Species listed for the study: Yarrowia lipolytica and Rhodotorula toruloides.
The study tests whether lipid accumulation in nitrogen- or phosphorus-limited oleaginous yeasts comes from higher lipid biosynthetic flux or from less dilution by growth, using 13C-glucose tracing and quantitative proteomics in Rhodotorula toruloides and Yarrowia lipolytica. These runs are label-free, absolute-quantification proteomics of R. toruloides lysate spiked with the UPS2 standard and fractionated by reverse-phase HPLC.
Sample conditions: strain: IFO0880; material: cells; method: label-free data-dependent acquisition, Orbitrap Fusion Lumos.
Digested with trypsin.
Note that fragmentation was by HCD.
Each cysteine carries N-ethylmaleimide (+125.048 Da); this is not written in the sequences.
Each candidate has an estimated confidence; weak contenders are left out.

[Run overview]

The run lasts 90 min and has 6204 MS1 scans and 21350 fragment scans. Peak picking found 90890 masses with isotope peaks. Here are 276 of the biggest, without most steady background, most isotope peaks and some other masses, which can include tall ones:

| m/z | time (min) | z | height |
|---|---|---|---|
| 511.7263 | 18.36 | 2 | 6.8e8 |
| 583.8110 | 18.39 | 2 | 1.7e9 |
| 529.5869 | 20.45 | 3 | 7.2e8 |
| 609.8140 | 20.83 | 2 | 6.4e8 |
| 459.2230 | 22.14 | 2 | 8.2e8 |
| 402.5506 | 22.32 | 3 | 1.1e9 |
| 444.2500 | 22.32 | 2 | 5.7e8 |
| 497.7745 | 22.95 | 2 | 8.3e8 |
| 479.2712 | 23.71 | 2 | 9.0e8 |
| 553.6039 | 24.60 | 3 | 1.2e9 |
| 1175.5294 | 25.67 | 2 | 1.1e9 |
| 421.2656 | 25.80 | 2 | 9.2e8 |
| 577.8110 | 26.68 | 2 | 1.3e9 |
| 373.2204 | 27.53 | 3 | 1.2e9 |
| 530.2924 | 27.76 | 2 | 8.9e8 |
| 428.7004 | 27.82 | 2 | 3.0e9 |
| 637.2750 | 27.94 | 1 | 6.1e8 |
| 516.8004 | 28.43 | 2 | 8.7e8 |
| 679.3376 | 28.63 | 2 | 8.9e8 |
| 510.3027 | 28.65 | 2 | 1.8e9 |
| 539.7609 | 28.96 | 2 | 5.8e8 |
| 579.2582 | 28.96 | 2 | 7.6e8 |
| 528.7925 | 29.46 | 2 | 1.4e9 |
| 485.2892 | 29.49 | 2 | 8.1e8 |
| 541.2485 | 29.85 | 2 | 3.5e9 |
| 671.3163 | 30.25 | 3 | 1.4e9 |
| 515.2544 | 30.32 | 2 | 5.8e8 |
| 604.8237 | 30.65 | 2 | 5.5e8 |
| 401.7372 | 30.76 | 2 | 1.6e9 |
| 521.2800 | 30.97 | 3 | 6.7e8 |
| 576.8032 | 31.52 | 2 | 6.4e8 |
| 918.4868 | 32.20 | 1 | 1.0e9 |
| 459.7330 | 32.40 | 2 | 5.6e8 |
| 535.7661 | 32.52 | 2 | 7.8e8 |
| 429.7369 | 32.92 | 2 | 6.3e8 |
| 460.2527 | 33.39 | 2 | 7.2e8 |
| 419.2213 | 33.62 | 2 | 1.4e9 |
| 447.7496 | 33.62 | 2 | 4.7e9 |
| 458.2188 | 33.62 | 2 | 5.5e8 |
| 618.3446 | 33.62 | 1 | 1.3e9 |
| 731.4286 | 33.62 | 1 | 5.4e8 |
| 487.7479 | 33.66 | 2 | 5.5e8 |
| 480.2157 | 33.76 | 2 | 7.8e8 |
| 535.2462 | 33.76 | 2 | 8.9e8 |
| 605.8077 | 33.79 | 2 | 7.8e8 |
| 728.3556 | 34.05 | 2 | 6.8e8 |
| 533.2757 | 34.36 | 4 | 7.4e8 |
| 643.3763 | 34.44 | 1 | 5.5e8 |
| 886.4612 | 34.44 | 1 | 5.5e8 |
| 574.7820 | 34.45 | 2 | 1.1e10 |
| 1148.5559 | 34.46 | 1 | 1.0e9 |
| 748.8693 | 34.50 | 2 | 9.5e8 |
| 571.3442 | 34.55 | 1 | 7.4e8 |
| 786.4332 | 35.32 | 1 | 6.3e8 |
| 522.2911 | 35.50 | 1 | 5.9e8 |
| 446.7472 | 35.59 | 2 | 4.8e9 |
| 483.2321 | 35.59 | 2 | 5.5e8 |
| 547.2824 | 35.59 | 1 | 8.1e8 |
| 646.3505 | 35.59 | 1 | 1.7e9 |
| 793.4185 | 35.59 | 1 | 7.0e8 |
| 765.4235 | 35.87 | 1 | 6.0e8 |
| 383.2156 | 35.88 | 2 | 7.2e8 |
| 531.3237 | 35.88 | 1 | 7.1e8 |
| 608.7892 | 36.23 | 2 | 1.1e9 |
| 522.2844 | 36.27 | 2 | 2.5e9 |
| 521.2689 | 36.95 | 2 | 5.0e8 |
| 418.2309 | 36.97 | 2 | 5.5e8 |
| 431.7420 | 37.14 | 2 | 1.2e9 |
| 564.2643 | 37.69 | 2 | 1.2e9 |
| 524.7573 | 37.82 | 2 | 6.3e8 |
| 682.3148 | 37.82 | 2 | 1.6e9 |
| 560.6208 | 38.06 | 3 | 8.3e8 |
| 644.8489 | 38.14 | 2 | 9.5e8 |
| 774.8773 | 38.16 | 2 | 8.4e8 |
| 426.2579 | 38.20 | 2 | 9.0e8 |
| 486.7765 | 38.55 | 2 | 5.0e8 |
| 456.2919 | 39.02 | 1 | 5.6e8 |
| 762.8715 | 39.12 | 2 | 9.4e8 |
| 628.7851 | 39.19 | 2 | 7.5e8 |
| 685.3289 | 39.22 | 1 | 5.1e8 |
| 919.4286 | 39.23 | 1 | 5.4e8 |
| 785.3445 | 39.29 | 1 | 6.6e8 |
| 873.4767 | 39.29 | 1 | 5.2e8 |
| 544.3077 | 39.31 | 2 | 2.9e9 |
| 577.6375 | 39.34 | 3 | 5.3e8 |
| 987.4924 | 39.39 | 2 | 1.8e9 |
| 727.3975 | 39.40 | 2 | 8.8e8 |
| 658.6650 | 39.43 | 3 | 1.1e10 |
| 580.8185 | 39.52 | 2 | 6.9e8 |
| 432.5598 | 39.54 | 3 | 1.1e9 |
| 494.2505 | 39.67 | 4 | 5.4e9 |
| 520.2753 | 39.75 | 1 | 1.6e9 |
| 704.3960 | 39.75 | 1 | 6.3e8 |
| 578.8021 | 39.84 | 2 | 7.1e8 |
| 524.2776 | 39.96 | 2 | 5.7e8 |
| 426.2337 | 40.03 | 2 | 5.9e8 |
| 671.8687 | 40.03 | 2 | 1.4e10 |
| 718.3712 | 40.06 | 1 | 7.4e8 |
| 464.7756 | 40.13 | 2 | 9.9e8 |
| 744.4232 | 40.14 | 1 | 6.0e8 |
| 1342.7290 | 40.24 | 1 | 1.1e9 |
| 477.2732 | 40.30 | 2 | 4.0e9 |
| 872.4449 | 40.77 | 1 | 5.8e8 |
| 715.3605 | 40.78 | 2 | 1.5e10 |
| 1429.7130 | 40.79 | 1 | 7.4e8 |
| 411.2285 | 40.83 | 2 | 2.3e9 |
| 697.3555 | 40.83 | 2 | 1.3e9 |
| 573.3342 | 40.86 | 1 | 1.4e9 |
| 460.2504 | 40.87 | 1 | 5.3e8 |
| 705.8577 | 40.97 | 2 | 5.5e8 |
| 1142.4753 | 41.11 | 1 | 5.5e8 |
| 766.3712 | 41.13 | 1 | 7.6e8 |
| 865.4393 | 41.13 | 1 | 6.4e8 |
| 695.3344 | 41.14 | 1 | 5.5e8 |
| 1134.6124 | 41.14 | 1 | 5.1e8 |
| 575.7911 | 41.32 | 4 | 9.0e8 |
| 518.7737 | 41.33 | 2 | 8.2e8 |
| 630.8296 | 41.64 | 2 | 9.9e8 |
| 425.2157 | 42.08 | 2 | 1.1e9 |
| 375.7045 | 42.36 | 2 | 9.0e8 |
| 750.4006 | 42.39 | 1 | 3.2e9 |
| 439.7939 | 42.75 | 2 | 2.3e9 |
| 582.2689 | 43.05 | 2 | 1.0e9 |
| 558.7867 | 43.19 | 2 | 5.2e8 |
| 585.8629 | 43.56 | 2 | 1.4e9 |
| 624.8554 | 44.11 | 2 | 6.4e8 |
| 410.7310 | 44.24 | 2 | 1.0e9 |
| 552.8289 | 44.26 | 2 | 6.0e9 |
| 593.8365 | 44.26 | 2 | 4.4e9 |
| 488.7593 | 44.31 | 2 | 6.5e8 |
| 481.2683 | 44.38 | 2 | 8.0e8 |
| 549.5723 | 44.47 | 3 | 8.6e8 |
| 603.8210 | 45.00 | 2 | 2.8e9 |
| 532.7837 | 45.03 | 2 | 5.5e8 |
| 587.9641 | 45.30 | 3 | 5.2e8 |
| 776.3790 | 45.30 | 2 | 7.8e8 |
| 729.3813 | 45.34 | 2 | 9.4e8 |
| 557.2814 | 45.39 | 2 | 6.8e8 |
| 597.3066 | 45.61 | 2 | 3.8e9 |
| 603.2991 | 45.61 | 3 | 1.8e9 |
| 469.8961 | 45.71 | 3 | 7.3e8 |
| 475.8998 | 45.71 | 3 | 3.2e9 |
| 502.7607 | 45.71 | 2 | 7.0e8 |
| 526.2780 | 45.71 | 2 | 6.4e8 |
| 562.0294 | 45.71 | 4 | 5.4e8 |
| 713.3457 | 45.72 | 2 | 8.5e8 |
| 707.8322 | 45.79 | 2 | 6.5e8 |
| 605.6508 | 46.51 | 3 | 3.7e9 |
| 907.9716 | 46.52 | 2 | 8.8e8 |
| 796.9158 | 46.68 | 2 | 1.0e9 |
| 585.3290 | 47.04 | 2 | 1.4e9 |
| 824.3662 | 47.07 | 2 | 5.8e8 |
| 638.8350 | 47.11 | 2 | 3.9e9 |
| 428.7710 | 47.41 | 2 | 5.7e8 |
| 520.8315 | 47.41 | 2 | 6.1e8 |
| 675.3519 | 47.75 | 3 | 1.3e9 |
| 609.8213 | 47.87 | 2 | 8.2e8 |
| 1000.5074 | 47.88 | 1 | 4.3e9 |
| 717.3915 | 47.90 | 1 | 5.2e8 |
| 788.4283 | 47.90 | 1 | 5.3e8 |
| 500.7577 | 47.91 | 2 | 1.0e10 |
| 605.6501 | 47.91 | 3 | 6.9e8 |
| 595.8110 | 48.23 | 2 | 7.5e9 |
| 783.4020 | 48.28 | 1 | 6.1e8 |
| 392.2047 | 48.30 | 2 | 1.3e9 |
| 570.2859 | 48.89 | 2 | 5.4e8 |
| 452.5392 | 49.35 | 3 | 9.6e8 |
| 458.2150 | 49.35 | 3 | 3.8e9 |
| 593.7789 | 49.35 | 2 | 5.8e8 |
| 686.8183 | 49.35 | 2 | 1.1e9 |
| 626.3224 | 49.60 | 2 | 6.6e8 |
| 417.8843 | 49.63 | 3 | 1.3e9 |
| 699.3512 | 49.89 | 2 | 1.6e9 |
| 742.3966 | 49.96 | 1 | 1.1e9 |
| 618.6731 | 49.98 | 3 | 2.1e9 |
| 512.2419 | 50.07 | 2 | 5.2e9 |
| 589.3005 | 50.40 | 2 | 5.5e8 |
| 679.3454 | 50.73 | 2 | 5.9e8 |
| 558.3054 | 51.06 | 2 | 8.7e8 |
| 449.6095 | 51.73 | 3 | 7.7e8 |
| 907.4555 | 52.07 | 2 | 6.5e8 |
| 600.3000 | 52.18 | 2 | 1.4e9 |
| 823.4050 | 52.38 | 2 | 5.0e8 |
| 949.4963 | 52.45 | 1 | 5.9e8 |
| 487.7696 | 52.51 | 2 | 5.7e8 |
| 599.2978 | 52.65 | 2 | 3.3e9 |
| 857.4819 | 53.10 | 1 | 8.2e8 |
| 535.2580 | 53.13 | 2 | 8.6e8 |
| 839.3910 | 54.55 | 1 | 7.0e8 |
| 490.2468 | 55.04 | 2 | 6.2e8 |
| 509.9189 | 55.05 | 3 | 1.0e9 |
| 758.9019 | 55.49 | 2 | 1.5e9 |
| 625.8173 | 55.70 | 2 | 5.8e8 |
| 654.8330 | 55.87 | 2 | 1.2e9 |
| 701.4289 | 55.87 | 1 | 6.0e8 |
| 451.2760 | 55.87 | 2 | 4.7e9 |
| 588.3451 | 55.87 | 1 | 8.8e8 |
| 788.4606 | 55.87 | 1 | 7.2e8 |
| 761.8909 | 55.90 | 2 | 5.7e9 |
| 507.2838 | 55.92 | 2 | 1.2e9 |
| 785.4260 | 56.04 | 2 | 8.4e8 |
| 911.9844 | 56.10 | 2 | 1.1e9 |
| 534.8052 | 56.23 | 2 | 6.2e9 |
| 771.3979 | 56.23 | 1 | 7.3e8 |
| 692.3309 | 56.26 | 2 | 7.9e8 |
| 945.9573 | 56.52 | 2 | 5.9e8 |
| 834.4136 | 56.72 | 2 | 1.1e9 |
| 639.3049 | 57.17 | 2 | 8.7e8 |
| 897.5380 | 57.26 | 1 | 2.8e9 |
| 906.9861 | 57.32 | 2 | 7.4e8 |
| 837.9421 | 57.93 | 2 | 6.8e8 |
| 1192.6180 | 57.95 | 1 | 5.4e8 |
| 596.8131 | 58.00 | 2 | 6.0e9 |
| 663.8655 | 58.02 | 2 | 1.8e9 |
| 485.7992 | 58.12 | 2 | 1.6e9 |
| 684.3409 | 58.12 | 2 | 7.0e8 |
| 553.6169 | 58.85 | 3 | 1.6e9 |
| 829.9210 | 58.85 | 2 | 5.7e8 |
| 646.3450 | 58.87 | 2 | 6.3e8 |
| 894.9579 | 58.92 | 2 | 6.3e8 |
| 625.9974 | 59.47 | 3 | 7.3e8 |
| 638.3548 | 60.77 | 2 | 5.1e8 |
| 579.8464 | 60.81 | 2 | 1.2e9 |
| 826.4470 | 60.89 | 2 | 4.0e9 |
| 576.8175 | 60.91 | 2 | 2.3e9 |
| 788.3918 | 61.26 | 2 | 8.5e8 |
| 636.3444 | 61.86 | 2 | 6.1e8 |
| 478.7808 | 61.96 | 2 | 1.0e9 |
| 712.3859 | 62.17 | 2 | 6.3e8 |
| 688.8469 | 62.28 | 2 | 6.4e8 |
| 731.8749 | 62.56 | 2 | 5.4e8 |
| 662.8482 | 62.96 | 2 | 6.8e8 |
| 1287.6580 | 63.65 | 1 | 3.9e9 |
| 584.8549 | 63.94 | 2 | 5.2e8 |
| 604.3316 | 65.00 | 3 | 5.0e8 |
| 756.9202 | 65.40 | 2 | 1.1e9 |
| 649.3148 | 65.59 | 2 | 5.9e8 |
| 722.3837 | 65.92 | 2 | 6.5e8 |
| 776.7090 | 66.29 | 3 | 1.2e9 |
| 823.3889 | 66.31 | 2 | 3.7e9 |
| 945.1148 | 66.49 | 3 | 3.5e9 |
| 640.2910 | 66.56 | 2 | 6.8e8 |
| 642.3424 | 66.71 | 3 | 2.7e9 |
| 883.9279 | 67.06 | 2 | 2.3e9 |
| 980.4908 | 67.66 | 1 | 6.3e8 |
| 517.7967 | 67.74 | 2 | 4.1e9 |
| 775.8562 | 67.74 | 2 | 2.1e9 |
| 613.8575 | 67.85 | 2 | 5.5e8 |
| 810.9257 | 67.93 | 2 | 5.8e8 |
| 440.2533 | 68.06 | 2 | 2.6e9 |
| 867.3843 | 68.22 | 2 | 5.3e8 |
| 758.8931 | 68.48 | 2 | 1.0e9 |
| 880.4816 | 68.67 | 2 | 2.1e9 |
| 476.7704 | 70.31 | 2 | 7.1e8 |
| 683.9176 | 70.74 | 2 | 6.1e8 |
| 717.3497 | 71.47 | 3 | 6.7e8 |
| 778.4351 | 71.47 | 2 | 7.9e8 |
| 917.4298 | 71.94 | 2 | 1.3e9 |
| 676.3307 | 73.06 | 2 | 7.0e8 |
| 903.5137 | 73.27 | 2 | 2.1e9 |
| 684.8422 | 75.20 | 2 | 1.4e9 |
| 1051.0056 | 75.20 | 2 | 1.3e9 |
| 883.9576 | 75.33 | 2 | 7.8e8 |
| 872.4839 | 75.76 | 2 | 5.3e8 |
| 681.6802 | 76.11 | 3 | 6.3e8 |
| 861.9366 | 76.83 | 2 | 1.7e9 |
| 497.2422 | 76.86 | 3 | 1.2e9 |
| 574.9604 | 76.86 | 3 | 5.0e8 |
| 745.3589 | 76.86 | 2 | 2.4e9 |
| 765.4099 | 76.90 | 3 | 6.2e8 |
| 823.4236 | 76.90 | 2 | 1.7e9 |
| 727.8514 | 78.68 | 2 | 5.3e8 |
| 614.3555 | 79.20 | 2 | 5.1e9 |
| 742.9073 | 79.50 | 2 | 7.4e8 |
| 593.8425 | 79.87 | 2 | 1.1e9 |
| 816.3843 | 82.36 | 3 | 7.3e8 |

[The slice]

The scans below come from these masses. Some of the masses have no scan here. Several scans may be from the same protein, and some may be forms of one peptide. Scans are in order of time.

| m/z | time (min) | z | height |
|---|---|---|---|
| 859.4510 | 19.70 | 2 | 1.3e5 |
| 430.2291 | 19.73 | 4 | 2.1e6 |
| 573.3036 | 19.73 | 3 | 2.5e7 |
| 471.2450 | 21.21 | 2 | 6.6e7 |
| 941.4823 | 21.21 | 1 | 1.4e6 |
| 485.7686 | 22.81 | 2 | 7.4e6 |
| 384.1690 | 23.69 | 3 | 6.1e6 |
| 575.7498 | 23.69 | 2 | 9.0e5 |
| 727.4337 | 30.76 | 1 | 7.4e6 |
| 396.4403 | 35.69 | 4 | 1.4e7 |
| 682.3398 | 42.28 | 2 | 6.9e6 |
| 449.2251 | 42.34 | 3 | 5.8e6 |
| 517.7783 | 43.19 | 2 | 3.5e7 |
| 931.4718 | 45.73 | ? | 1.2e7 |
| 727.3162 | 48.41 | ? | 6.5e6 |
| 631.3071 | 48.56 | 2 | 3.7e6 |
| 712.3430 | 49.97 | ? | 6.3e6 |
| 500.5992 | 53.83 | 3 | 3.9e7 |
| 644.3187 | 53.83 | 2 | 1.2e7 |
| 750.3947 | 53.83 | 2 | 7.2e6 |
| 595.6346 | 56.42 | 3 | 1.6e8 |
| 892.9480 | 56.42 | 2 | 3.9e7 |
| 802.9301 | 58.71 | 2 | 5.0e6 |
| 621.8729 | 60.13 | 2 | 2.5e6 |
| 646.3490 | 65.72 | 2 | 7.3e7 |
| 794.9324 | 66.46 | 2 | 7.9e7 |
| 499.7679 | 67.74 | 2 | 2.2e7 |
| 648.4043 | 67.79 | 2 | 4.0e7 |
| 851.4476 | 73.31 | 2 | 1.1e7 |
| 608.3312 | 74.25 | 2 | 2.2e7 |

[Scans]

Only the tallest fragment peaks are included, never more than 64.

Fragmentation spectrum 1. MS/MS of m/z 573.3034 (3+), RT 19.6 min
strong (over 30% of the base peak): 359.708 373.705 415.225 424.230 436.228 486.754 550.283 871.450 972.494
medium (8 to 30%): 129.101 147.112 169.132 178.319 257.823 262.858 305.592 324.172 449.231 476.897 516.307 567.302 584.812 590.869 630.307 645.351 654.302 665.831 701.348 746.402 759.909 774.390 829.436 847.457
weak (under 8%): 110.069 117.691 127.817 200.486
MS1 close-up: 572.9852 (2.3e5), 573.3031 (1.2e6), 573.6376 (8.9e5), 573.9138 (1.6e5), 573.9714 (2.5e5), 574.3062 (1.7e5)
Plausible peptides:
#1 AQGRHPVTPEEGAAVAK, firm
Peaks accounted for: 110.069 -> immonium H; 129.101 -> y1-H2O; 147.112 -> y1; 324.172 -> b6^2; 373.705 -> b7^2; 415.225 -> b8-H2O^2; 424.230 -> b8^2; 436.228 -> y9^2; 486.754 -> y10^2; 516.307 -> y6; 550.283 -> b5; 567.302 -> precursor-H2O^3; 584.812 -> y12^2; 630.307 -> b12^2; 645.351 -> y7; 665.831 -> b13^2; 701.348 -> b14^2; 746.402 -> b7; 759.909 -> y15^2; 774.390 -> y8; 829.436 -> b8-H2O; 847.457 -> b8; 871.450 -> y9; 972.494 -> y10

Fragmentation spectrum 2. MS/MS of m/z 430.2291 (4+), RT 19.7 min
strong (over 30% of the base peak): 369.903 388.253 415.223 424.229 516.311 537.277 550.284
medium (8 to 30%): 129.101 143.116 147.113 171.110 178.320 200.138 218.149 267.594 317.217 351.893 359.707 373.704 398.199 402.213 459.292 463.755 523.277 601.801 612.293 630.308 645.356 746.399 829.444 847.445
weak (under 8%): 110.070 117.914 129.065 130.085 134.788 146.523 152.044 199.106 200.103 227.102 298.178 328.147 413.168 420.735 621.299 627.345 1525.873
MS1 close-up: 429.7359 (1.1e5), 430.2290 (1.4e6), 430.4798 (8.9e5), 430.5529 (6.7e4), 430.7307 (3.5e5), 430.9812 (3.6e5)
The same neutral mass as scan 1, in a different charge state and at about the same time. The peaks in common include scan 1's b7, b7^2, b8, b8^2, b12^2, y1, y6 and y7.
Plausible peptides:
#1 AQGRHPVTPEEGAAVAK, firm
Peaks accounted for: 110.070 -> immonium H; 129.065 -> int(GA); 129.101 -> y1-H2O; 130.085 -> y1-NH3; 143.116 -> int(AV-CO); 147.113 -> y1; 171.110 -> int(AV); 199.106 -> int(TP); 200.103 -> b2; 200.138 -> y2-H2O; 218.149 -> y2; 227.102 -> int(PE); 298.178 -> int(PVT); 317.217 -> y3; 328.147 -> int(TPE); 373.704 -> b7^2; 388.253 -> y4; 413.168 -> int(PEEG); 415.223 -> b8-H2O^2; 424.229 -> b8^2; 459.292 -> y5; 463.755 -> b9-H2O^2; 516.311 -> y6; 537.277 -> b10^2; 550.284 -> b5; 601.801 -> b11^2; 621.299 -> b12-H2O^2; 627.345 -> y7-H2O; 630.308 -> b12^2; 645.356 -> y7; 746.399 -> b7; 829.444 -> b8-H2O; 847.445 -> b8

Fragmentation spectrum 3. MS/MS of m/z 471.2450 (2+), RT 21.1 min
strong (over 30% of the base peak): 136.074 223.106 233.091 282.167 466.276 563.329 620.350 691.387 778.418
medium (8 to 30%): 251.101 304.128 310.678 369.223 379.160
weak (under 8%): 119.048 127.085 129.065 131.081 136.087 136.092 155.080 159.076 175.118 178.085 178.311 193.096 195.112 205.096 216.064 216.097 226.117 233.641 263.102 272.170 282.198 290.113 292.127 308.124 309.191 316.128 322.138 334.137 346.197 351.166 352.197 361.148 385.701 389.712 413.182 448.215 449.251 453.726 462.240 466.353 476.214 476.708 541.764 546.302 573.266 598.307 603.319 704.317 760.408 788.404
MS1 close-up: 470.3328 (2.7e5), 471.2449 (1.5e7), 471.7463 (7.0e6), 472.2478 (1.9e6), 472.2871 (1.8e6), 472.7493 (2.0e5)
Plausible peptides:
#1 YSAGPPPPR, firm
Peaks accounted for: 127.085 -> int(GP-CO); 129.065 -> int(AG); 131.081 -> int(SA-CO); 136.074 -> immonium Y; 155.080 -> int(GP); 159.076 -> int(SA); 175.118 -> y1; 195.112 -> int(PP); 216.097 -> int(SAG); 223.106 -> a2; 226.117 -> int(AGP); 233.091 -> b2-H2O; 233.641 -> y4^2; 251.101 -> b2; 272.170 -> y2; 282.167 -> y5^2; 304.128 -> b3-H2O; 310.678 -> y6^2; 322.138 -> b3; 346.197 -> y7^2; 351.166 -> a4; 352.197 -> y3-NH3; 361.148 -> b4-H2O; 369.223 -> y3; 379.160 -> b4; 389.712 -> y8^2; 448.215 -> a5; 449.251 -> y4-NH3; 462.240 -> precursor-H2O^2; 466.276 -> y4; 476.214 -> b5; 546.302 -> y5-NH3; 563.329 -> y5; 573.266 -> b6; 603.319 -> y6-NH3; 620.350 -> y6; 691.387 -> y7; 760.408 -> y8-H2O; 778.418 -> y8

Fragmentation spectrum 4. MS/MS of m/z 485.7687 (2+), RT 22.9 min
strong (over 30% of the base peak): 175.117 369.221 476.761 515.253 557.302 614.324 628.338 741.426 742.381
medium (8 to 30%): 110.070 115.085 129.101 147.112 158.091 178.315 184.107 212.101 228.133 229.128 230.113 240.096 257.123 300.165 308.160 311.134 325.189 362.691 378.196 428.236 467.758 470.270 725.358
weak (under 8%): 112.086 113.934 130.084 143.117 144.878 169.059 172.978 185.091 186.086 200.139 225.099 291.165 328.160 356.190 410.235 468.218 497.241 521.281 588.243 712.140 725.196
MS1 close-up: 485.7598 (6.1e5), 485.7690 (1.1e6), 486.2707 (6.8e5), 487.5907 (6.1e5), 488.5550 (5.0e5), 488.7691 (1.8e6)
Plausible peptides:
#1 QTLASTPPR, firm
Peaks accounted for: 112.086 -> immonium R-NH3; 158.091 -> y1-NH3; 175.117 -> y1; 212.101 -> b2-H2O; 230.113 -> b2; 325.189 -> b3-H2O; 369.221 -> y3; 470.270 -> y4; 476.761 -> precursor-H2O^2; 557.302 -> y5; 628.338 -> y6; 741.426 -> y7

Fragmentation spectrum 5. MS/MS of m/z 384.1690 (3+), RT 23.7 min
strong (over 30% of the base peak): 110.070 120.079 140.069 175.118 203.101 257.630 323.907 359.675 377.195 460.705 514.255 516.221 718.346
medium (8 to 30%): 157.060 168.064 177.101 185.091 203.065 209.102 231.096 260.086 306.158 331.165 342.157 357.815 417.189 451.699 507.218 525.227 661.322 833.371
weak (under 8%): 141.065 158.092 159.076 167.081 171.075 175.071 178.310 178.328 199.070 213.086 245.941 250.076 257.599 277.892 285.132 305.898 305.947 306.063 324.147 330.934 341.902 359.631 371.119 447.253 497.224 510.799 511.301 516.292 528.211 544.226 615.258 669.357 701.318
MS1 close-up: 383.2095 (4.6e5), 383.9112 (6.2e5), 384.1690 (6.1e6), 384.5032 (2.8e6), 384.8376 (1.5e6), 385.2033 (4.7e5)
Plausible peptides:
#1 TESN[Deamidated]GFHAMR, firm
Peaks accounted for: 110.070 -> immonium H; 120.079 -> immonium F; 158.092 -> y1-NH3; 175.071 -> int(SN[Deamidated]-CO); 175.118 -> y1; 203.065 -> int(SN[Deamidated]); 203.101 -> a2; 209.102 -> int(HA); 213.086 -> b2-H2O; 231.096 -> b2; 257.630 -> y4^2; 260.086 -> int(SN[Deamidated]G); 285.132 -> int(FH); 306.158 -> y2; 331.165 -> y5^2; 342.157 -> int(GFH); 359.675 -> y6^2; 377.195 -> y3; 417.189 -> y7^2; 451.699 -> y8-H2O^2; 460.705 -> y8^2; 497.224 -> y4-NH3; 514.255 -> y4; 516.221 -> y9-H2O^2; 525.227 -> y9^2; 661.322 -> y5; 701.318 -> y6-NH3; 718.346 -> y6; 833.371 -> y7

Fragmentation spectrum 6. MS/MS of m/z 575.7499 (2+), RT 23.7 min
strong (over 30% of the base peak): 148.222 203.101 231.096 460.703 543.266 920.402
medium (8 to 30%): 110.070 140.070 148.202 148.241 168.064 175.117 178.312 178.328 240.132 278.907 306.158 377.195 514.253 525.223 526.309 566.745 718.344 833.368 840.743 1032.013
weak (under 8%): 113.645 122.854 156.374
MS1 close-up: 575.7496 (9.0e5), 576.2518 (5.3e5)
The same neutral mass as scan 5, in a different charge state and at about the same time. Recurring here: scan 5's y1, y2, y3, y4, y6, y7, y8^2 and y9^2.
Plausible peptides:
#1 TESN[Deamidated]GFHAMR, firm
Peaks accounted for: 110.070 -> immonium H; 175.117 -> y1; 203.101 -> a2; 231.096 -> b2; 306.158 -> y2; 377.195 -> y3; 460.703 -> y8^2; 514.253 -> y4; 525.223 -> y9^2; 566.745 -> precursor-H2O^2; 718.344 -> y6; 833.368 -> y7; 920.402 -> y8

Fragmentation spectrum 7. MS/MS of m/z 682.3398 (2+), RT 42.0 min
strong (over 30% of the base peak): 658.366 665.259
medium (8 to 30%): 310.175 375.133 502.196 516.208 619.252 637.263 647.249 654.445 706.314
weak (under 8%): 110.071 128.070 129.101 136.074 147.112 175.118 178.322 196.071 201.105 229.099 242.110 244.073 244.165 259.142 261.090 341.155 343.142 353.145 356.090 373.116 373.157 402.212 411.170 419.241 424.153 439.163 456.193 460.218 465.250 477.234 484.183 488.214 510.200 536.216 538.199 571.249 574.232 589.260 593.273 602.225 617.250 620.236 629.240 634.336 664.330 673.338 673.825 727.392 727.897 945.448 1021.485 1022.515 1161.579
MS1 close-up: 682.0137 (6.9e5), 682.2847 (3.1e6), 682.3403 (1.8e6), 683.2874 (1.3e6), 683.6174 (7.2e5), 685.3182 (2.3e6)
Plausible peptides:
#1 GFTERDPAAPFR, tentative
Peaks accounted for: 175.118 -> y1; 402.212 -> y3-NH3; 419.241 -> y3; 465.250 -> y8^2; 658.366 -> y6; 673.338 -> precursor-H2O^2; 673.825 -> precursor-NH3^2; 706.314 -> b6; 945.448 -> b9

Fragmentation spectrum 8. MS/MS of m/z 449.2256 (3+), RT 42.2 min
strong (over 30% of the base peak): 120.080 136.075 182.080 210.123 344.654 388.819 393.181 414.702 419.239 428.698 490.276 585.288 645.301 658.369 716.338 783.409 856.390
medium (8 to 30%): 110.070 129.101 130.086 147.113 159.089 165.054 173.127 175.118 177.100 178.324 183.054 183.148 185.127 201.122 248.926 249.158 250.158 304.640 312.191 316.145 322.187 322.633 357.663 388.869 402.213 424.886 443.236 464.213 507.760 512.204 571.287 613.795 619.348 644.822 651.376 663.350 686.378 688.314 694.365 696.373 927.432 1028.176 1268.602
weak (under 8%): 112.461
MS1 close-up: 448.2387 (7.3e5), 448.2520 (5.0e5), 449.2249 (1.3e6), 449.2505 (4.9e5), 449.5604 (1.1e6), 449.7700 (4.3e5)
Plausible peptides:
#1 GFTERD[Dehydrated]PAAPFR, speculative
#2 GFT[Dehydrated]ERDPAAPFR, speculative
#3 GFTE[Dehydrated]RDPAAPFR, speculative
The fragments leave the site open.
Fragments explained for the first candidate: 120.080 -> immonium F; 175.118 -> y1; 177.100 -> a2; 210.123 -> y3^2; 322.187 -> y2; 344.654 -> b6^2; 393.181 -> b7^2; 402.213 -> y3-NH3; 419.239 -> y3; 428.698 -> b8^2; 464.213 -> b9^2; 490.276 -> y4; 571.287 -> y10^2; 644.822 -> y11^2; 658.369 -> y6; 856.390 -> b8; 927.432 -> b9

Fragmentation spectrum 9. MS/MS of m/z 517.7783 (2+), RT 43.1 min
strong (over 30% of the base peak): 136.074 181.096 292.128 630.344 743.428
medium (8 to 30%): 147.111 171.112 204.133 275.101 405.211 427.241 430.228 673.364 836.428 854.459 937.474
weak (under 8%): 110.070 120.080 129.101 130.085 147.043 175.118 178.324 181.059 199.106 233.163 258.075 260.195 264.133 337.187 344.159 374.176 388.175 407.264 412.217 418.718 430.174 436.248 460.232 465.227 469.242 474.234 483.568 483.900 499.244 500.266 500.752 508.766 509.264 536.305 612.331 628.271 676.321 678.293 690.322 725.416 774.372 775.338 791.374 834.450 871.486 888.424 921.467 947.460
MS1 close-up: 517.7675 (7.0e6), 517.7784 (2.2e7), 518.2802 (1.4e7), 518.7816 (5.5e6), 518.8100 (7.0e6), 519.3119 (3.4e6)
Plausible peptides:
#1 YQLLSPEGK, firm
Peaks accounted for: 129.101 -> y1-H2O; 130.085 -> y1-NH3; 136.074 -> immonium Y; 147.111 -> y1; 204.133 -> y2; 264.133 -> a2; 275.101 -> b2-NH3; 292.128 -> b2; 405.211 -> b3; 412.217 -> y4-H2O; 427.241 -> y8-H2O^2; 430.228 -> y4; 436.248 -> y8^2; 499.244 -> y5-H2O; 509.264 -> precursor-NH3^2; 612.331 -> y6-H2O; 630.344 -> y6; 725.416 -> y7-H2O; 743.428 -> y7; 854.459 -> y8-NH3; 871.486 -> y8

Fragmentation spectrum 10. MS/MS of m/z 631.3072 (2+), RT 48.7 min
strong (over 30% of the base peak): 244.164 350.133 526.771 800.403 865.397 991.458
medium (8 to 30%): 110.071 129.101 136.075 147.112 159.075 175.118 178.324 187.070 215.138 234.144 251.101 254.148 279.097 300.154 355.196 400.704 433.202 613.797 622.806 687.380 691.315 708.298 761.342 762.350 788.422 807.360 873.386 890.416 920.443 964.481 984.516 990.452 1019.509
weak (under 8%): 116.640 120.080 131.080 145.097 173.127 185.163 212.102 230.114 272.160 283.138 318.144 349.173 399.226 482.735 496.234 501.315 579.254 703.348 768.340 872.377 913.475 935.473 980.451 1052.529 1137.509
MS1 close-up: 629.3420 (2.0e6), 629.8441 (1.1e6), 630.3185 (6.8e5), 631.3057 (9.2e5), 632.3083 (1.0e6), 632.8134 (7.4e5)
Plausible peptides:
#1 TGLTQACLDSK, good
Peaks accounted for: 129.101 -> y1-H2O; 131.080 -> a2; 147.112 -> y1; 159.075 -> b2; 234.144 -> y2; 244.164 -> a3; 254.148 -> b3-H2O; 272.160 -> b3; 349.173 -> y3; 355.196 -> b4-H2O; 761.342 -> y6; 872.377 -> y7-NH3; 990.452 -> y8

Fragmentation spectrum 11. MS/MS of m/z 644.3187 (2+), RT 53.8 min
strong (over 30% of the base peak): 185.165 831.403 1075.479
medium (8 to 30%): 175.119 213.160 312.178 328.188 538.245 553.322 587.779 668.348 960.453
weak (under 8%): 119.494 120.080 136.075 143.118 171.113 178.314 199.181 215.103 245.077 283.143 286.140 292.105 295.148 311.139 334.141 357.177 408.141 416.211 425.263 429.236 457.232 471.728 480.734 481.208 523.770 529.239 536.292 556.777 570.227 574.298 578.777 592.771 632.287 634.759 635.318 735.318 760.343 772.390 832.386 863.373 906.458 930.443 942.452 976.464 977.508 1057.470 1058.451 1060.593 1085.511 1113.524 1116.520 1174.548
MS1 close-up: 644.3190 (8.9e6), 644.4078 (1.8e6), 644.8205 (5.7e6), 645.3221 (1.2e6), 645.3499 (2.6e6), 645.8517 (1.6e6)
Plausible peptides:
#1 LVDEYDQIHR, firm
Peaks accounted for: 136.075 -> immonium Y; 175.119 -> y1; 185.165 -> a2; 213.160 -> b2; 215.103 -> int(VD); 245.077 -> int(DE); 295.148 -> y2-NH3; 312.178 -> y2; 328.188 -> b3; 357.177 -> int(DQI); 408.141 -> int(DEY); 416.211 -> y6^2; 425.263 -> y3; 429.236 -> a4; 457.232 -> b4; 471.728 -> y7-H2O^2; 480.734 -> y7^2; 529.239 -> y8-H2O^2; 536.292 -> y4-NH3; 538.245 -> y8^2; 553.322 -> y4; 578.777 -> y9-H2O^2; 587.779 -> y9^2; 635.318 -> precursor-H2O^2; 668.348 -> y5; 735.318 -> b6; 831.403 -> y6; 863.373 -> b7; 942.452 -> y7-H2O; 960.453 -> y7; 976.464 -> b8; 1057.470 -> y8-H2O; 1058.451 -> y8-NH3; 1075.479 -> y8; 1113.524 -> b9; 1174.548 -> y9

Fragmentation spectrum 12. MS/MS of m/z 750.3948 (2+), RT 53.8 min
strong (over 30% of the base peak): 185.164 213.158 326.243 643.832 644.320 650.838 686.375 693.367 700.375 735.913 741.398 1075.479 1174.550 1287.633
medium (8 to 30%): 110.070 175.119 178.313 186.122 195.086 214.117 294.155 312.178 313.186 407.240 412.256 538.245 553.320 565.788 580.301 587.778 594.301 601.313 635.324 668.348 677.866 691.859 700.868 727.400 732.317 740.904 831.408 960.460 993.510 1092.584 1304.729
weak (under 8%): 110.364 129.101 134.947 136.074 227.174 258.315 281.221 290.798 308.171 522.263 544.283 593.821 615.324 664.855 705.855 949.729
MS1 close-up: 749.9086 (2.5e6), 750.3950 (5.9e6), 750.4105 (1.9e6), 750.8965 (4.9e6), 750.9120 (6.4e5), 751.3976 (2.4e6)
Relative to scan 11, the neutral mass is about 212.15 Da heavier. The two peak together, so the shorter may have broken off the longer in the ion source. Recurring here: scan 11's y4, y5, y6, y7, y8, y8^2, y9 and y9^2.
Plausible peptides:
#1 VILVDEYDQIHR, firm
Peaks accounted for: 110.070 -> immonium H; 136.074 -> immonium Y; 175.119 -> y1; 185.164 -> a2; 213.158 -> b2; 227.174 -> int(IL); 312.178 -> y2; 326.243 -> b3; 538.245 -> y8^2; 553.320 -> y4; 587.778 -> y9^2; 644.320 -> y10^2; 668.348 -> y5; 691.859 -> y11-H2O^2; 700.868 -> y11^2; 741.398 -> precursor-H2O^2; 831.408 -> y6; 960.460 -> y7; 1075.479 -> y8; 1174.550 -> y9; 1287.633 -> y10

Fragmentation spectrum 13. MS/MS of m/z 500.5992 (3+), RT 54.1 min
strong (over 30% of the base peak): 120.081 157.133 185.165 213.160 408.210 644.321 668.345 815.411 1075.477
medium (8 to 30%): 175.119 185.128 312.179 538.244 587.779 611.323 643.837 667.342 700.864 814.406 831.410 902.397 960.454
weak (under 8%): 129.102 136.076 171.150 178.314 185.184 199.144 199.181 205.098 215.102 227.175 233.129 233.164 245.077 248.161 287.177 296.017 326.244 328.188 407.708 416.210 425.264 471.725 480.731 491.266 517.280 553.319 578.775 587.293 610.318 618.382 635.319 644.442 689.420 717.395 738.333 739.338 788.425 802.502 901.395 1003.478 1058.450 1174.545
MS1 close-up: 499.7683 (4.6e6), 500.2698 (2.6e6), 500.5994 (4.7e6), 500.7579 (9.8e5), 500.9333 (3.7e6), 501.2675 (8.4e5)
The same neutral mass as scan 12, at another charge and at about the same time. Recurring here: that scan's y6, y7, y8, y8^2, y9, y9^2, y10^2 and y11^2.
Plausible peptides:
#1 VILVDEYDQIHR, firm
Peaks accounted for: 136.076 -> immonium Y; 175.119 -> y1; 185.165 -> a2; 199.181 -> int(IL-CO); 213.160 -> b2; 215.102 -> int(VD); 227.175 -> int(IL); 245.077 -> int(DE); 312.179 -> y2; 326.244 -> b3; 328.188 -> int(LVD); 416.210 -> y6^2; 425.264 -> y3; 471.725 -> y7-H2O^2; 480.731 -> y7^2; 538.244 -> y8^2; 553.319 -> y4; 578.775 -> y9-H2O^2; 587.779 -> y9^2; 635.319 -> y10-H2O^2; 644.321 -> y10^2; 668.345 -> y5; 700.864 -> y11^2; 831.410 -> y6; 960.454 -> y7; 1058.450 -> y8-NH3; 1075.477 -> y8; 1174.545 -> y9

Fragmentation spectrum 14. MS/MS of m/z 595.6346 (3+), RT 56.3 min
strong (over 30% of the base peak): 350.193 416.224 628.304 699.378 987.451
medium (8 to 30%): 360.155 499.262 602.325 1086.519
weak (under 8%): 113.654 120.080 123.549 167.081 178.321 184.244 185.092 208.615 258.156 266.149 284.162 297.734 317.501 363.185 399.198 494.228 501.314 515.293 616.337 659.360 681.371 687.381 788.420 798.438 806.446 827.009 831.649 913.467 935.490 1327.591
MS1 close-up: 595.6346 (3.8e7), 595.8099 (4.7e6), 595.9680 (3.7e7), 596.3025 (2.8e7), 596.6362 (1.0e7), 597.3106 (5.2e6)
Plausible peptides:
#1 RINDEPFDVPSVPGSR, firm
Peaks accounted for: 120.080 -> immonium F; 167.081 -> int(PS-H2O); 185.092 -> int(PS); 208.615 -> y4^2; 266.149 -> int(VPS-H2O); 284.162 -> int(VPS); 350.193 -> y7^2; 360.155 -> int(PFD); 363.185 -> b6^2; 399.198 -> y4-NH3; 416.224 -> y4; 494.228 -> b8^2; 499.262 -> b4; 515.293 -> y5; 602.325 -> y6; 628.304 -> b5; 681.371 -> y7-H2O; 699.378 -> y7; 913.467 -> y9; 987.451 -> b8; 1086.519 -> b9

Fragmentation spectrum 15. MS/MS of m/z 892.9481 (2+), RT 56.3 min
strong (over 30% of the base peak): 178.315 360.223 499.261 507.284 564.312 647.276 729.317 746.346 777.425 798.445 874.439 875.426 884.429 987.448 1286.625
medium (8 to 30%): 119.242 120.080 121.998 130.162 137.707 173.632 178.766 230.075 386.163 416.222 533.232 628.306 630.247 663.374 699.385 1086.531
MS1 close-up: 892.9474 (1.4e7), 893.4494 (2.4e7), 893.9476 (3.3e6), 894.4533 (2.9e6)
Same neutral mass as scan 14, at another charge and at about the same time. Shared peaks include scan 14's b4, b5, b8, b9, y4 and y7.
Plausible peptides:
#1 RINDEPFDVPSVPGSR, good
Peaks accounted for: 120.080 -> immonium F; 416.222 -> y4; 499.261 -> b4; 628.306 -> b5; 699.385 -> y7; 798.445 -> y8; 884.429 -> precursor-NH3^2; 987.448 -> b8; 1086.531 -> b9; 1286.625 -> y12

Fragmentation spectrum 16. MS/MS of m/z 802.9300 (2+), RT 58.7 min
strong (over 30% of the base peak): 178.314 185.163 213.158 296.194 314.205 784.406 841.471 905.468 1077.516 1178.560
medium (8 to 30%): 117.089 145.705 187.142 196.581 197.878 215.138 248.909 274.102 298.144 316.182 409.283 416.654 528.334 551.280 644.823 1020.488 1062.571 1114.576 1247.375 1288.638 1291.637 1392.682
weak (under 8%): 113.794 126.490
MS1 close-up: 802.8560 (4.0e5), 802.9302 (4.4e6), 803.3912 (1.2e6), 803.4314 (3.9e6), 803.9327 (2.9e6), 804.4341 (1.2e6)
Plausible peptides:
#1 LVTITGDPSGISM[Oxidation]AVK, firm
Peaks accounted for: 185.163 -> a2; 187.142 -> int(TI-CO); 213.158 -> b2; 215.138 -> int(TI); 274.102 -> int(TGD); 296.194 -> b3-H2O; 314.205 -> b3; 316.182 -> int(TIT); 409.283 -> b4-H2O; 528.334 -> b5; 551.280 -> y5; 841.471 -> y9-CH4SO; 905.468 -> y9; 1020.488 -> y10; 1077.516 -> y11; 1178.560 -> y12; 1288.638 -> b13; 1291.637 -> y13; 1392.682 -> y14

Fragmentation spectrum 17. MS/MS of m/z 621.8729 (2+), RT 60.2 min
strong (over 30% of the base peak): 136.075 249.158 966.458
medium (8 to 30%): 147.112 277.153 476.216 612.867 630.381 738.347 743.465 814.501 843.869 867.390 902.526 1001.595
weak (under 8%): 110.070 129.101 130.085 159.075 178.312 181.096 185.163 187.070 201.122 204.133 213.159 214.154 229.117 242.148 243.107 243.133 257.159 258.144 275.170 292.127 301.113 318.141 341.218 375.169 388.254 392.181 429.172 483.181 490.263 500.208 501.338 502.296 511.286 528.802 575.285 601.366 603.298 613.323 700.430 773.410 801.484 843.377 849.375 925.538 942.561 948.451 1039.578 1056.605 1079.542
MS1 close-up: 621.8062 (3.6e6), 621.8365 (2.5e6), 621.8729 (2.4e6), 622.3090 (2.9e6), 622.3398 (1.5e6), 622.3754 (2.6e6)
Plausible peptides:
#1 QLVTTVVGQLGK, good
Peaks accounted for: 129.101 -> y1-H2O; 130.085 -> y1-NH3; 147.112 -> y1; 204.133 -> y2; 214.154 -> a2; 242.148 -> b2; 341.218 -> b3; 502.296 -> y5; 601.366 -> y6; 612.867 -> precursor-H2O^2; 700.430 -> y7; 801.484 -> y8; 902.526 -> y9; 1001.595 -> y10

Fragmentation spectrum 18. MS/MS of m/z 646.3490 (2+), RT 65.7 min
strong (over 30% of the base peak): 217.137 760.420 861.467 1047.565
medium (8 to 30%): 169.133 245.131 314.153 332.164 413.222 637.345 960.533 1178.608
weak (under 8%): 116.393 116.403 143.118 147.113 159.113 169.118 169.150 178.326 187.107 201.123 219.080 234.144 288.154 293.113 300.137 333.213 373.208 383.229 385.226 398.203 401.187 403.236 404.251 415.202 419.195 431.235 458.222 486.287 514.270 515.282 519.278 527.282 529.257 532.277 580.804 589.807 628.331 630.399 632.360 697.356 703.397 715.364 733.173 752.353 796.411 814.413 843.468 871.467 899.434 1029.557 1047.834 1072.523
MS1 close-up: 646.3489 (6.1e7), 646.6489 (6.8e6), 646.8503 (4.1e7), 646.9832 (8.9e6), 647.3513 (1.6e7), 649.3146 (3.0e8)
Plausible peptides:
#1 IMSVTGALDAVSK, firm
Peaks accounted for: 147.113 -> y1; 159.113 -> int(SV-CO); 187.107 -> int(SV); 201.123 -> int(VT); 217.137 -> a2; 219.080 -> int(MS); 234.144 -> y2; 245.131 -> b2; 288.154 -> int(SVT); 314.153 -> b3-H2O; 332.164 -> b3; 333.213 -> y3; 403.236 -> a4; 404.251 -> y4; 413.222 -> b4-H2O; 419.195 -> int(MSVT); 431.235 -> b4; 514.270 -> b5-H2O; 515.282 -> y11-H2O^2; 519.278 -> y5; 532.277 -> b5; 580.804 -> y12-H2O^2; 589.807 -> y12^2; 632.360 -> y6; 637.345 -> precursor-H2O^2; 703.397 -> y7; 760.420 -> y8; 861.467 -> y9; 960.533 -> y10; 1029.557 -> y11-H2O; 1047.565 -> y11; 1178.608 -> y12

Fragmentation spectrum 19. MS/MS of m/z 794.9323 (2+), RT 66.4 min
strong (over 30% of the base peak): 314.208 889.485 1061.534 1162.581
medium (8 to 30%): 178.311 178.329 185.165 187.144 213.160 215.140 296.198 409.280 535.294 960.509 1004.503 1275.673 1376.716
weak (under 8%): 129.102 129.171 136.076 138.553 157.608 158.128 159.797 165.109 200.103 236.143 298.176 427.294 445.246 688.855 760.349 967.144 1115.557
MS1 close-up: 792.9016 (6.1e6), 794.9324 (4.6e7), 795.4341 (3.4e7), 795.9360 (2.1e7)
Compared with scan 16, the neutral mass is about 16.00 Da lighter. Recurring here: scan 16's b2 and b3. Shifted by that mass: scan 16's y5 to 535.294, y9 to 889.485, y10 to 1004.503, y11 to 1061.534, y12 to 1162.581.
Plausible peptides:
#1 LVTITGDPSGISMAVK, good
Peaks accounted for: 129.102 -> y1-H2O; 185.165 -> a2; 187.144 -> int(TI-CO); 213.160 -> b2; 215.140 -> int(TI); 296.198 -> b3-H2O; 314.208 -> b3; 409.280 -> b4-H2O; 427.294 -> b4; 445.246 -> y9^2; 535.294 -> y5; 688.855 -> y14^2; 889.485 -> y9; 1004.503 -> y10; 1061.534 -> y11; 1162.581 -> y12; 1275.673 -> y13; 1376.716 -> y14

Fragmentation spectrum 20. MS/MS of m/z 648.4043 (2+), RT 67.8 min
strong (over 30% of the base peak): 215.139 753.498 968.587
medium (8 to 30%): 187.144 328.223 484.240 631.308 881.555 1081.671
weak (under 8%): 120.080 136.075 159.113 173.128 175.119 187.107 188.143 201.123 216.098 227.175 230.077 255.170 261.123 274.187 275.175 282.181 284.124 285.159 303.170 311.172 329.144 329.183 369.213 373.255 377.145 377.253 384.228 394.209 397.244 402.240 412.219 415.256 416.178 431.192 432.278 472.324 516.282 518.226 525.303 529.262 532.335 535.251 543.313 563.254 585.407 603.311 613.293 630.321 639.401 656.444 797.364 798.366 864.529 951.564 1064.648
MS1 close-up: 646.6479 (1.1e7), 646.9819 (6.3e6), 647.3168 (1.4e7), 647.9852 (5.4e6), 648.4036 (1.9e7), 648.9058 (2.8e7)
Plausible peptides:
#1 TLLSQPAIVVVR, firm
Peaks accounted for: 173.128 -> int(LS-CO); 175.119 -> y1; 187.144 -> a2; 201.123 -> int(LS); 215.139 -> b2; 216.098 -> int(SQ); 227.175 -> int(LL); 274.187 -> y2; 282.181 -> int(PAI); 311.172 -> int(LSQ-H2O); 328.223 -> b3; 329.183 -> int(LSQ); 373.255 -> y3; 377.253 -> y7^2; 397.244 -> b4-H2O; 415.256 -> b4; 472.324 -> y4; 525.303 -> b5-H2O; 532.335 -> y10-H2O^2; 543.313 -> b5; 585.407 -> y5; 639.401 -> precursor-H2O^2; 656.444 -> y6; 753.498 -> y7; 864.529 -> y8-NH3; 881.555 -> y8; 951.564 -> y9-NH3; 968.587 -> y9; 1064.648 -> y10-NH3; 1081.671 -> y10

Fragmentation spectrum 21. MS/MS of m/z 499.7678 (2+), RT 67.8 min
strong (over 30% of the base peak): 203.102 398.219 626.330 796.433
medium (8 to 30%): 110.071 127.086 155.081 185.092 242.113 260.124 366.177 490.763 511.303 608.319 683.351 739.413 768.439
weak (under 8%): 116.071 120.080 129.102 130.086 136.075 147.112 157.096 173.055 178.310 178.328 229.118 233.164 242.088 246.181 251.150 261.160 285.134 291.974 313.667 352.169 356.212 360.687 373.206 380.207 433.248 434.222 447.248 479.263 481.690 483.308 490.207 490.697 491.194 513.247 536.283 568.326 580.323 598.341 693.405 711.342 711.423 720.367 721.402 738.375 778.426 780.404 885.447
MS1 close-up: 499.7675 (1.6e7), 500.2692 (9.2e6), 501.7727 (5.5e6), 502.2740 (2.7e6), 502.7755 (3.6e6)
Plausible peptides:
#1 IFHIDIGPS, firm
Peaks accounted for: 110.071 -> immonium H; 120.080 -> immonium F; 127.086 -> int(GP-CO); 155.081 -> int(GP); 185.092 -> y2-H2O; 203.102 -> y2; 229.118 -> int(ID); 233.164 -> a2; 242.113 -> y3-H2O; 251.150 -> int(HI); 260.124 -> y3; 261.160 -> b2; 285.134 -> int(FH); 313.667 -> b5^2; 360.687 -> y7-H2O^2; 366.177 -> int(HID); 373.206 -> y4; 380.207 -> b3-H2O; 398.219 -> b3; 434.222 -> y8-H2O^2; 447.248 -> b8^2; 479.263 -> int(HIDI); 483.308 -> a4; 490.763 -> precursor-H2O^2; 511.303 -> b4; 513.247 -> int(FHID); 608.319 -> b5-H2O; 626.330 -> b5; 711.423 -> a6; 720.367 -> y7-H2O; 721.402 -> b6-H2O; 738.375 -> y7; 739.413 -> b6; 768.439 -> a7; 778.426 -> b7-H2O; 796.433 -> b7; 885.447 -> y8

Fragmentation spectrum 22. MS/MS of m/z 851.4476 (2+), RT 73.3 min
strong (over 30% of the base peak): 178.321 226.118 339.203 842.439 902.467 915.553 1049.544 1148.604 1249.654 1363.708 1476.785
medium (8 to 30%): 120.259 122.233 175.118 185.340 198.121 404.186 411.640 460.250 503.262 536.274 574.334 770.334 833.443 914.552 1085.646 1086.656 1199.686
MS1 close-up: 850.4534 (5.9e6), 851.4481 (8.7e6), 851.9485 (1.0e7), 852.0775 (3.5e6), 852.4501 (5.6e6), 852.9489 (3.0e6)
Plausible peptides:
#1 PQLNTVFSQLAVNDR, firm
Peaks accounted for: 175.118 -> y1; 198.121 -> a2; 226.118 -> b2; 339.203 -> b3; 404.186 -> y3; 503.262 -> y4; 536.274 -> b5-H2O; 842.439 -> precursor-H2O^2; 902.467 -> y8; 1049.544 -> y9; 1148.604 -> y10; 1249.654 -> y11; 1363.708 -> y12; 1476.785 -> y13

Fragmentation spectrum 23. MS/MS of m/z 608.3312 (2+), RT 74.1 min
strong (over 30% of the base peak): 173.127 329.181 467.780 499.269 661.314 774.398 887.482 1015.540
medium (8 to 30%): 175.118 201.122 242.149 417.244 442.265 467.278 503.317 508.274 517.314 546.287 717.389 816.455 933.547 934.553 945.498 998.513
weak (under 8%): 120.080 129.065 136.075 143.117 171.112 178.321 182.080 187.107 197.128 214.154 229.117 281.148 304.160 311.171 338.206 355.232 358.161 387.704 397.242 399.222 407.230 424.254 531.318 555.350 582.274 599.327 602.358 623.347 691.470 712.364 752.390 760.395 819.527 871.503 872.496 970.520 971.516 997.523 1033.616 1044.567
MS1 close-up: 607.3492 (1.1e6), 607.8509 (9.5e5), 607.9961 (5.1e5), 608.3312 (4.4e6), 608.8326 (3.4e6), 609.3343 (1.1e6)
Plausible peptides:
#1 SLQLLDELER, firm
Peaks accounted for: 173.127 -> a2; 175.118 -> y1; 201.122 -> b2; 214.154 -> int(LQ-CO); 229.117 -> int(LD); 242.149 -> int(LQ); 304.160 -> y2; 311.171 -> b3-H2O; 329.181 -> b3; 355.232 -> int(LQL); 358.161 -> int(LDE); 387.704 -> y6^2; 417.244 -> y3; 424.254 -> b4-H2O; 442.265 -> b4; 499.269 -> y8-H2O^2; 508.274 -> y8^2; 546.287 -> y4; 555.350 -> b5; 599.327 -> precursor-H2O^2; 661.314 -> y5; 774.398 -> y6; 887.482 -> y7; 997.523 -> y8-H2O; 998.513 -> y8-NH3; 1015.540 -> y8

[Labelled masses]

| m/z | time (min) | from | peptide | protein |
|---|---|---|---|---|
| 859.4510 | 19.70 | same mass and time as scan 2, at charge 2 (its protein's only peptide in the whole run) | AQGRHPVTPEEGAAVAK | RHTO0S07e02080g1_1 (A0A061AYK2) (rests on one peptide) |
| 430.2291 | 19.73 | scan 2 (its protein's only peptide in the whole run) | AQGRHPVTPEEGAAVAK | RHTO0S07e02080g1_1 (A0A061AYK2) (rests on one peptide) |
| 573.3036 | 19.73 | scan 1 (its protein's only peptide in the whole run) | AQGRHPVTPEEGAAVAK | RHTO0S07e02080g1_1 (A0A061AYK2) (rests on one peptide) |
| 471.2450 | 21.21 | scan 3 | YSAGPPPPR | BY PROTMAP: gi|472588468|gb|EMS25940.1| poly(RC)-binding protein 2/3/4 [Rhodosporidium toruloides NP11] gi|647396260|emb|CDR38284.1| RHTO0S03e07580g1_1 [Rhodosporidium toruloides] (A0A0K3C869) |
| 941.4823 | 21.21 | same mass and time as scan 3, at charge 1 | YSAGPPPPR | BY PROTMAP: gi|472588468|gb|EMS25940.1| poly(RC)-binding protein 2/3/4 [Rhodosporidium toruloides NP11] gi|647396260|emb|CDR38284.1| RHTO0S03e07580g1_1 [Rhodosporidium toruloides] (A0A0K3C869) |
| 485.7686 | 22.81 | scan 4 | QTLASTPPR | aminodeoxychorismate synthase (A0A2T0AC74) |
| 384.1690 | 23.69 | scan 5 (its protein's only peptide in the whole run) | TESN[Deamidated]GFHAMR | 5'-3' exoribonuclease (A0A0K3CBL7) (rests on one peptide) |
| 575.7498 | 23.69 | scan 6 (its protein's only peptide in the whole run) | TESN[Deamidated]GFHAMR | 5'-3' exoribonuclease (A0A0K3CBL7) (rests on one peptide) |
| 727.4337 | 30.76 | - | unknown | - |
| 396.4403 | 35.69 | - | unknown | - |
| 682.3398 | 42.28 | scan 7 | GFTERDPAAPFR (only a guess) | Proteophosphoglycan ppg4 (A0A2S9ZYJ9), if the peptide is right |
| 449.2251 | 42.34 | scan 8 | GFTERD[Dehydrated]PAAPFR (site uncertain) | Proteophosphoglycan ppg4 (A0A2S9ZYJ9) |
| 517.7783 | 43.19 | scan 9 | YQLLSPEGK | BY PROTMAP: gi|342321586|gb|EGU13519.1| Scramblase family protein [Rhodotorula glutinis ATCC 204091] (A0A0K3CHM0) |
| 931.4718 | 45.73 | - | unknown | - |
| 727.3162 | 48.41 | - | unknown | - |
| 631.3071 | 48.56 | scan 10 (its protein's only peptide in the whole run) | TGLTQACLDSK | Ribonuclease H-like domain-containing protein (A0A2T0AGK9) (rests on one peptide) |
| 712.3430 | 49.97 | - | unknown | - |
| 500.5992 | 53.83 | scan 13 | VILVDEYDQIHR | Glycosyltransferase family 90 protein (A0A511K9S3) |
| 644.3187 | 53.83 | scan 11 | LVDEYDQIHR | Glycosyltransferase family 90 protein (A0A511K9S3) |
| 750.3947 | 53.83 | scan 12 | VILVDEYDQIHR | Glycosyltransferase family 90 protein (A0A511K9S3) |
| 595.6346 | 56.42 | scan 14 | RINDEPFDVPSVPGSR | BY PROTMAP: gi|472588468|gb|EMS25940.1| poly(RC)-binding protein 2/3/4 [Rhodosporidium toruloides NP11] gi|647396260|emb|CDR38284.1| RHTO0S03e07580g1_1 [Rhodosporidium toruloides] (A0A0K3C869) |
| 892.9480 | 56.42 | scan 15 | RINDEPFDVPSVPGSR | BY PROTMAP: gi|472588468|gb|EMS25940.1| poly(RC)-binding protein 2/3/4 [Rhodosporidium toruloides NP11] gi|647396260|emb|CDR38284.1| RHTO0S03e07580g1_1 [Rhodosporidium toruloides] (A0A0K3C869) |
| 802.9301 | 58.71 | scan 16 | LVTITGDPSGISM[Oxidation]AVK | BY PROTMAP: gi|472588468|gb|EMS25940.1| poly(RC)-binding protein 2/3/4 [Rhodosporidium toruloides NP11] gi|647396260|emb|CDR38284.1| RHTO0S03e07580g1_1 [Rhodosporidium toruloides] (A0A0K3C869) |
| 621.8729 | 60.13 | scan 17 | QLVTTVVGQLGK | aminodeoxychorismate synthase (A0A2T0AC74) |
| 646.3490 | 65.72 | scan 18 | IMSVTGALDAVSK | BY PROTMAP: gi|472588468|gb|EMS25940.1| poly(RC)-binding protein 2/3/4 [Rhodosporidium toruloides NP11] gi|647396260|emb|CDR38284.1| RHTO0S03e07580g1_1 [Rhodosporidium toruloides] (A0A0K3C869) |
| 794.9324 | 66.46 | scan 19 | LVTITGDPSGISMAVK | BY PROTMAP: gi|472588468|gb|EMS25940.1| poly(RC)-binding protein 2/3/4 [Rhodosporidium toruloides NP11] gi|647396260|emb|CDR38284.1| RHTO0S03e07580g1_1 [Rhodosporidium toruloides] (A0A0K3C869) |
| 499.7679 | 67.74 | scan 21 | IFHIDIGPS | Proteophosphoglycan ppg4 (A0A2S9ZYJ9) |
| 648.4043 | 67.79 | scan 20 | TLLSQPAIVVVR | BY PROTMAP: gi|342321586|gb|EGU13519.1| Scramblase family protein [Rhodotorula glutinis ATCC 204091] (A0A0K3CHM0) |
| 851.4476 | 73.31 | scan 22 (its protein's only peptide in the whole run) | PQLNTVFSQLAVNDR | Uncharacterized protein (A0A0K3CG40) (rests on one peptide) |
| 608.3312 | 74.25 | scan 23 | SLQLLDELER | aminodeoxychorismate synthase (A0A2T0AC74) |

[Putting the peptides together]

- Scans 3, 14, 15, 16, 18 and 19: 4 peptides of BY PROTMAP: gi|472588468|gb|EMS25940.1| poly(RC)-binding protein 2/3/4 [Rhodosporidium toruloides NP11] gi|647396260|emb|CDR38284.1| RHTO0S03e07580g1_1 [Rhodosporidium toruloides] (FGENESH: predicted gene_1.556, A0A0K3C869). These scans cover residues 148-160, 168-183, 280-288 and 346-361 of its 379 residues.
- Scans 4, 17 and 23: 3 peptides of aminodeoxychorismate synthase (AAT19DRAFT_13669, A0A2T0AC74). These scans cover residues 475-483, 661-672 and 697-706 of its 776 residues.
- Scans 8 and 21: 2 peptides of Proteophosphoglycan ppg4 (AAT19DRAFT_10993, A0A2S9ZYJ9). These scans cover residues 482-493 and 695-703 of its 944 residues. Scan 7 may belong here too.
- Scans 9 and 20: 2 peptides of BY PROTMAP: gi|342321586|gb|EGU13519.1| Scramblase family protein [Rhodotorula glutinis ATCC 204091] (FGENESH: predicted gene_8.159, A0A0K3CHM0). These scans cover residues 112-123 and 140-148 of its 545 residues.
- Scans 11, 12 and 13: 2 peptides of Glycosyltransferase family 90 protein (Rt10032_c02g1118, A0A511K9S3). These scans cover residues 226-237 of its 708 residues.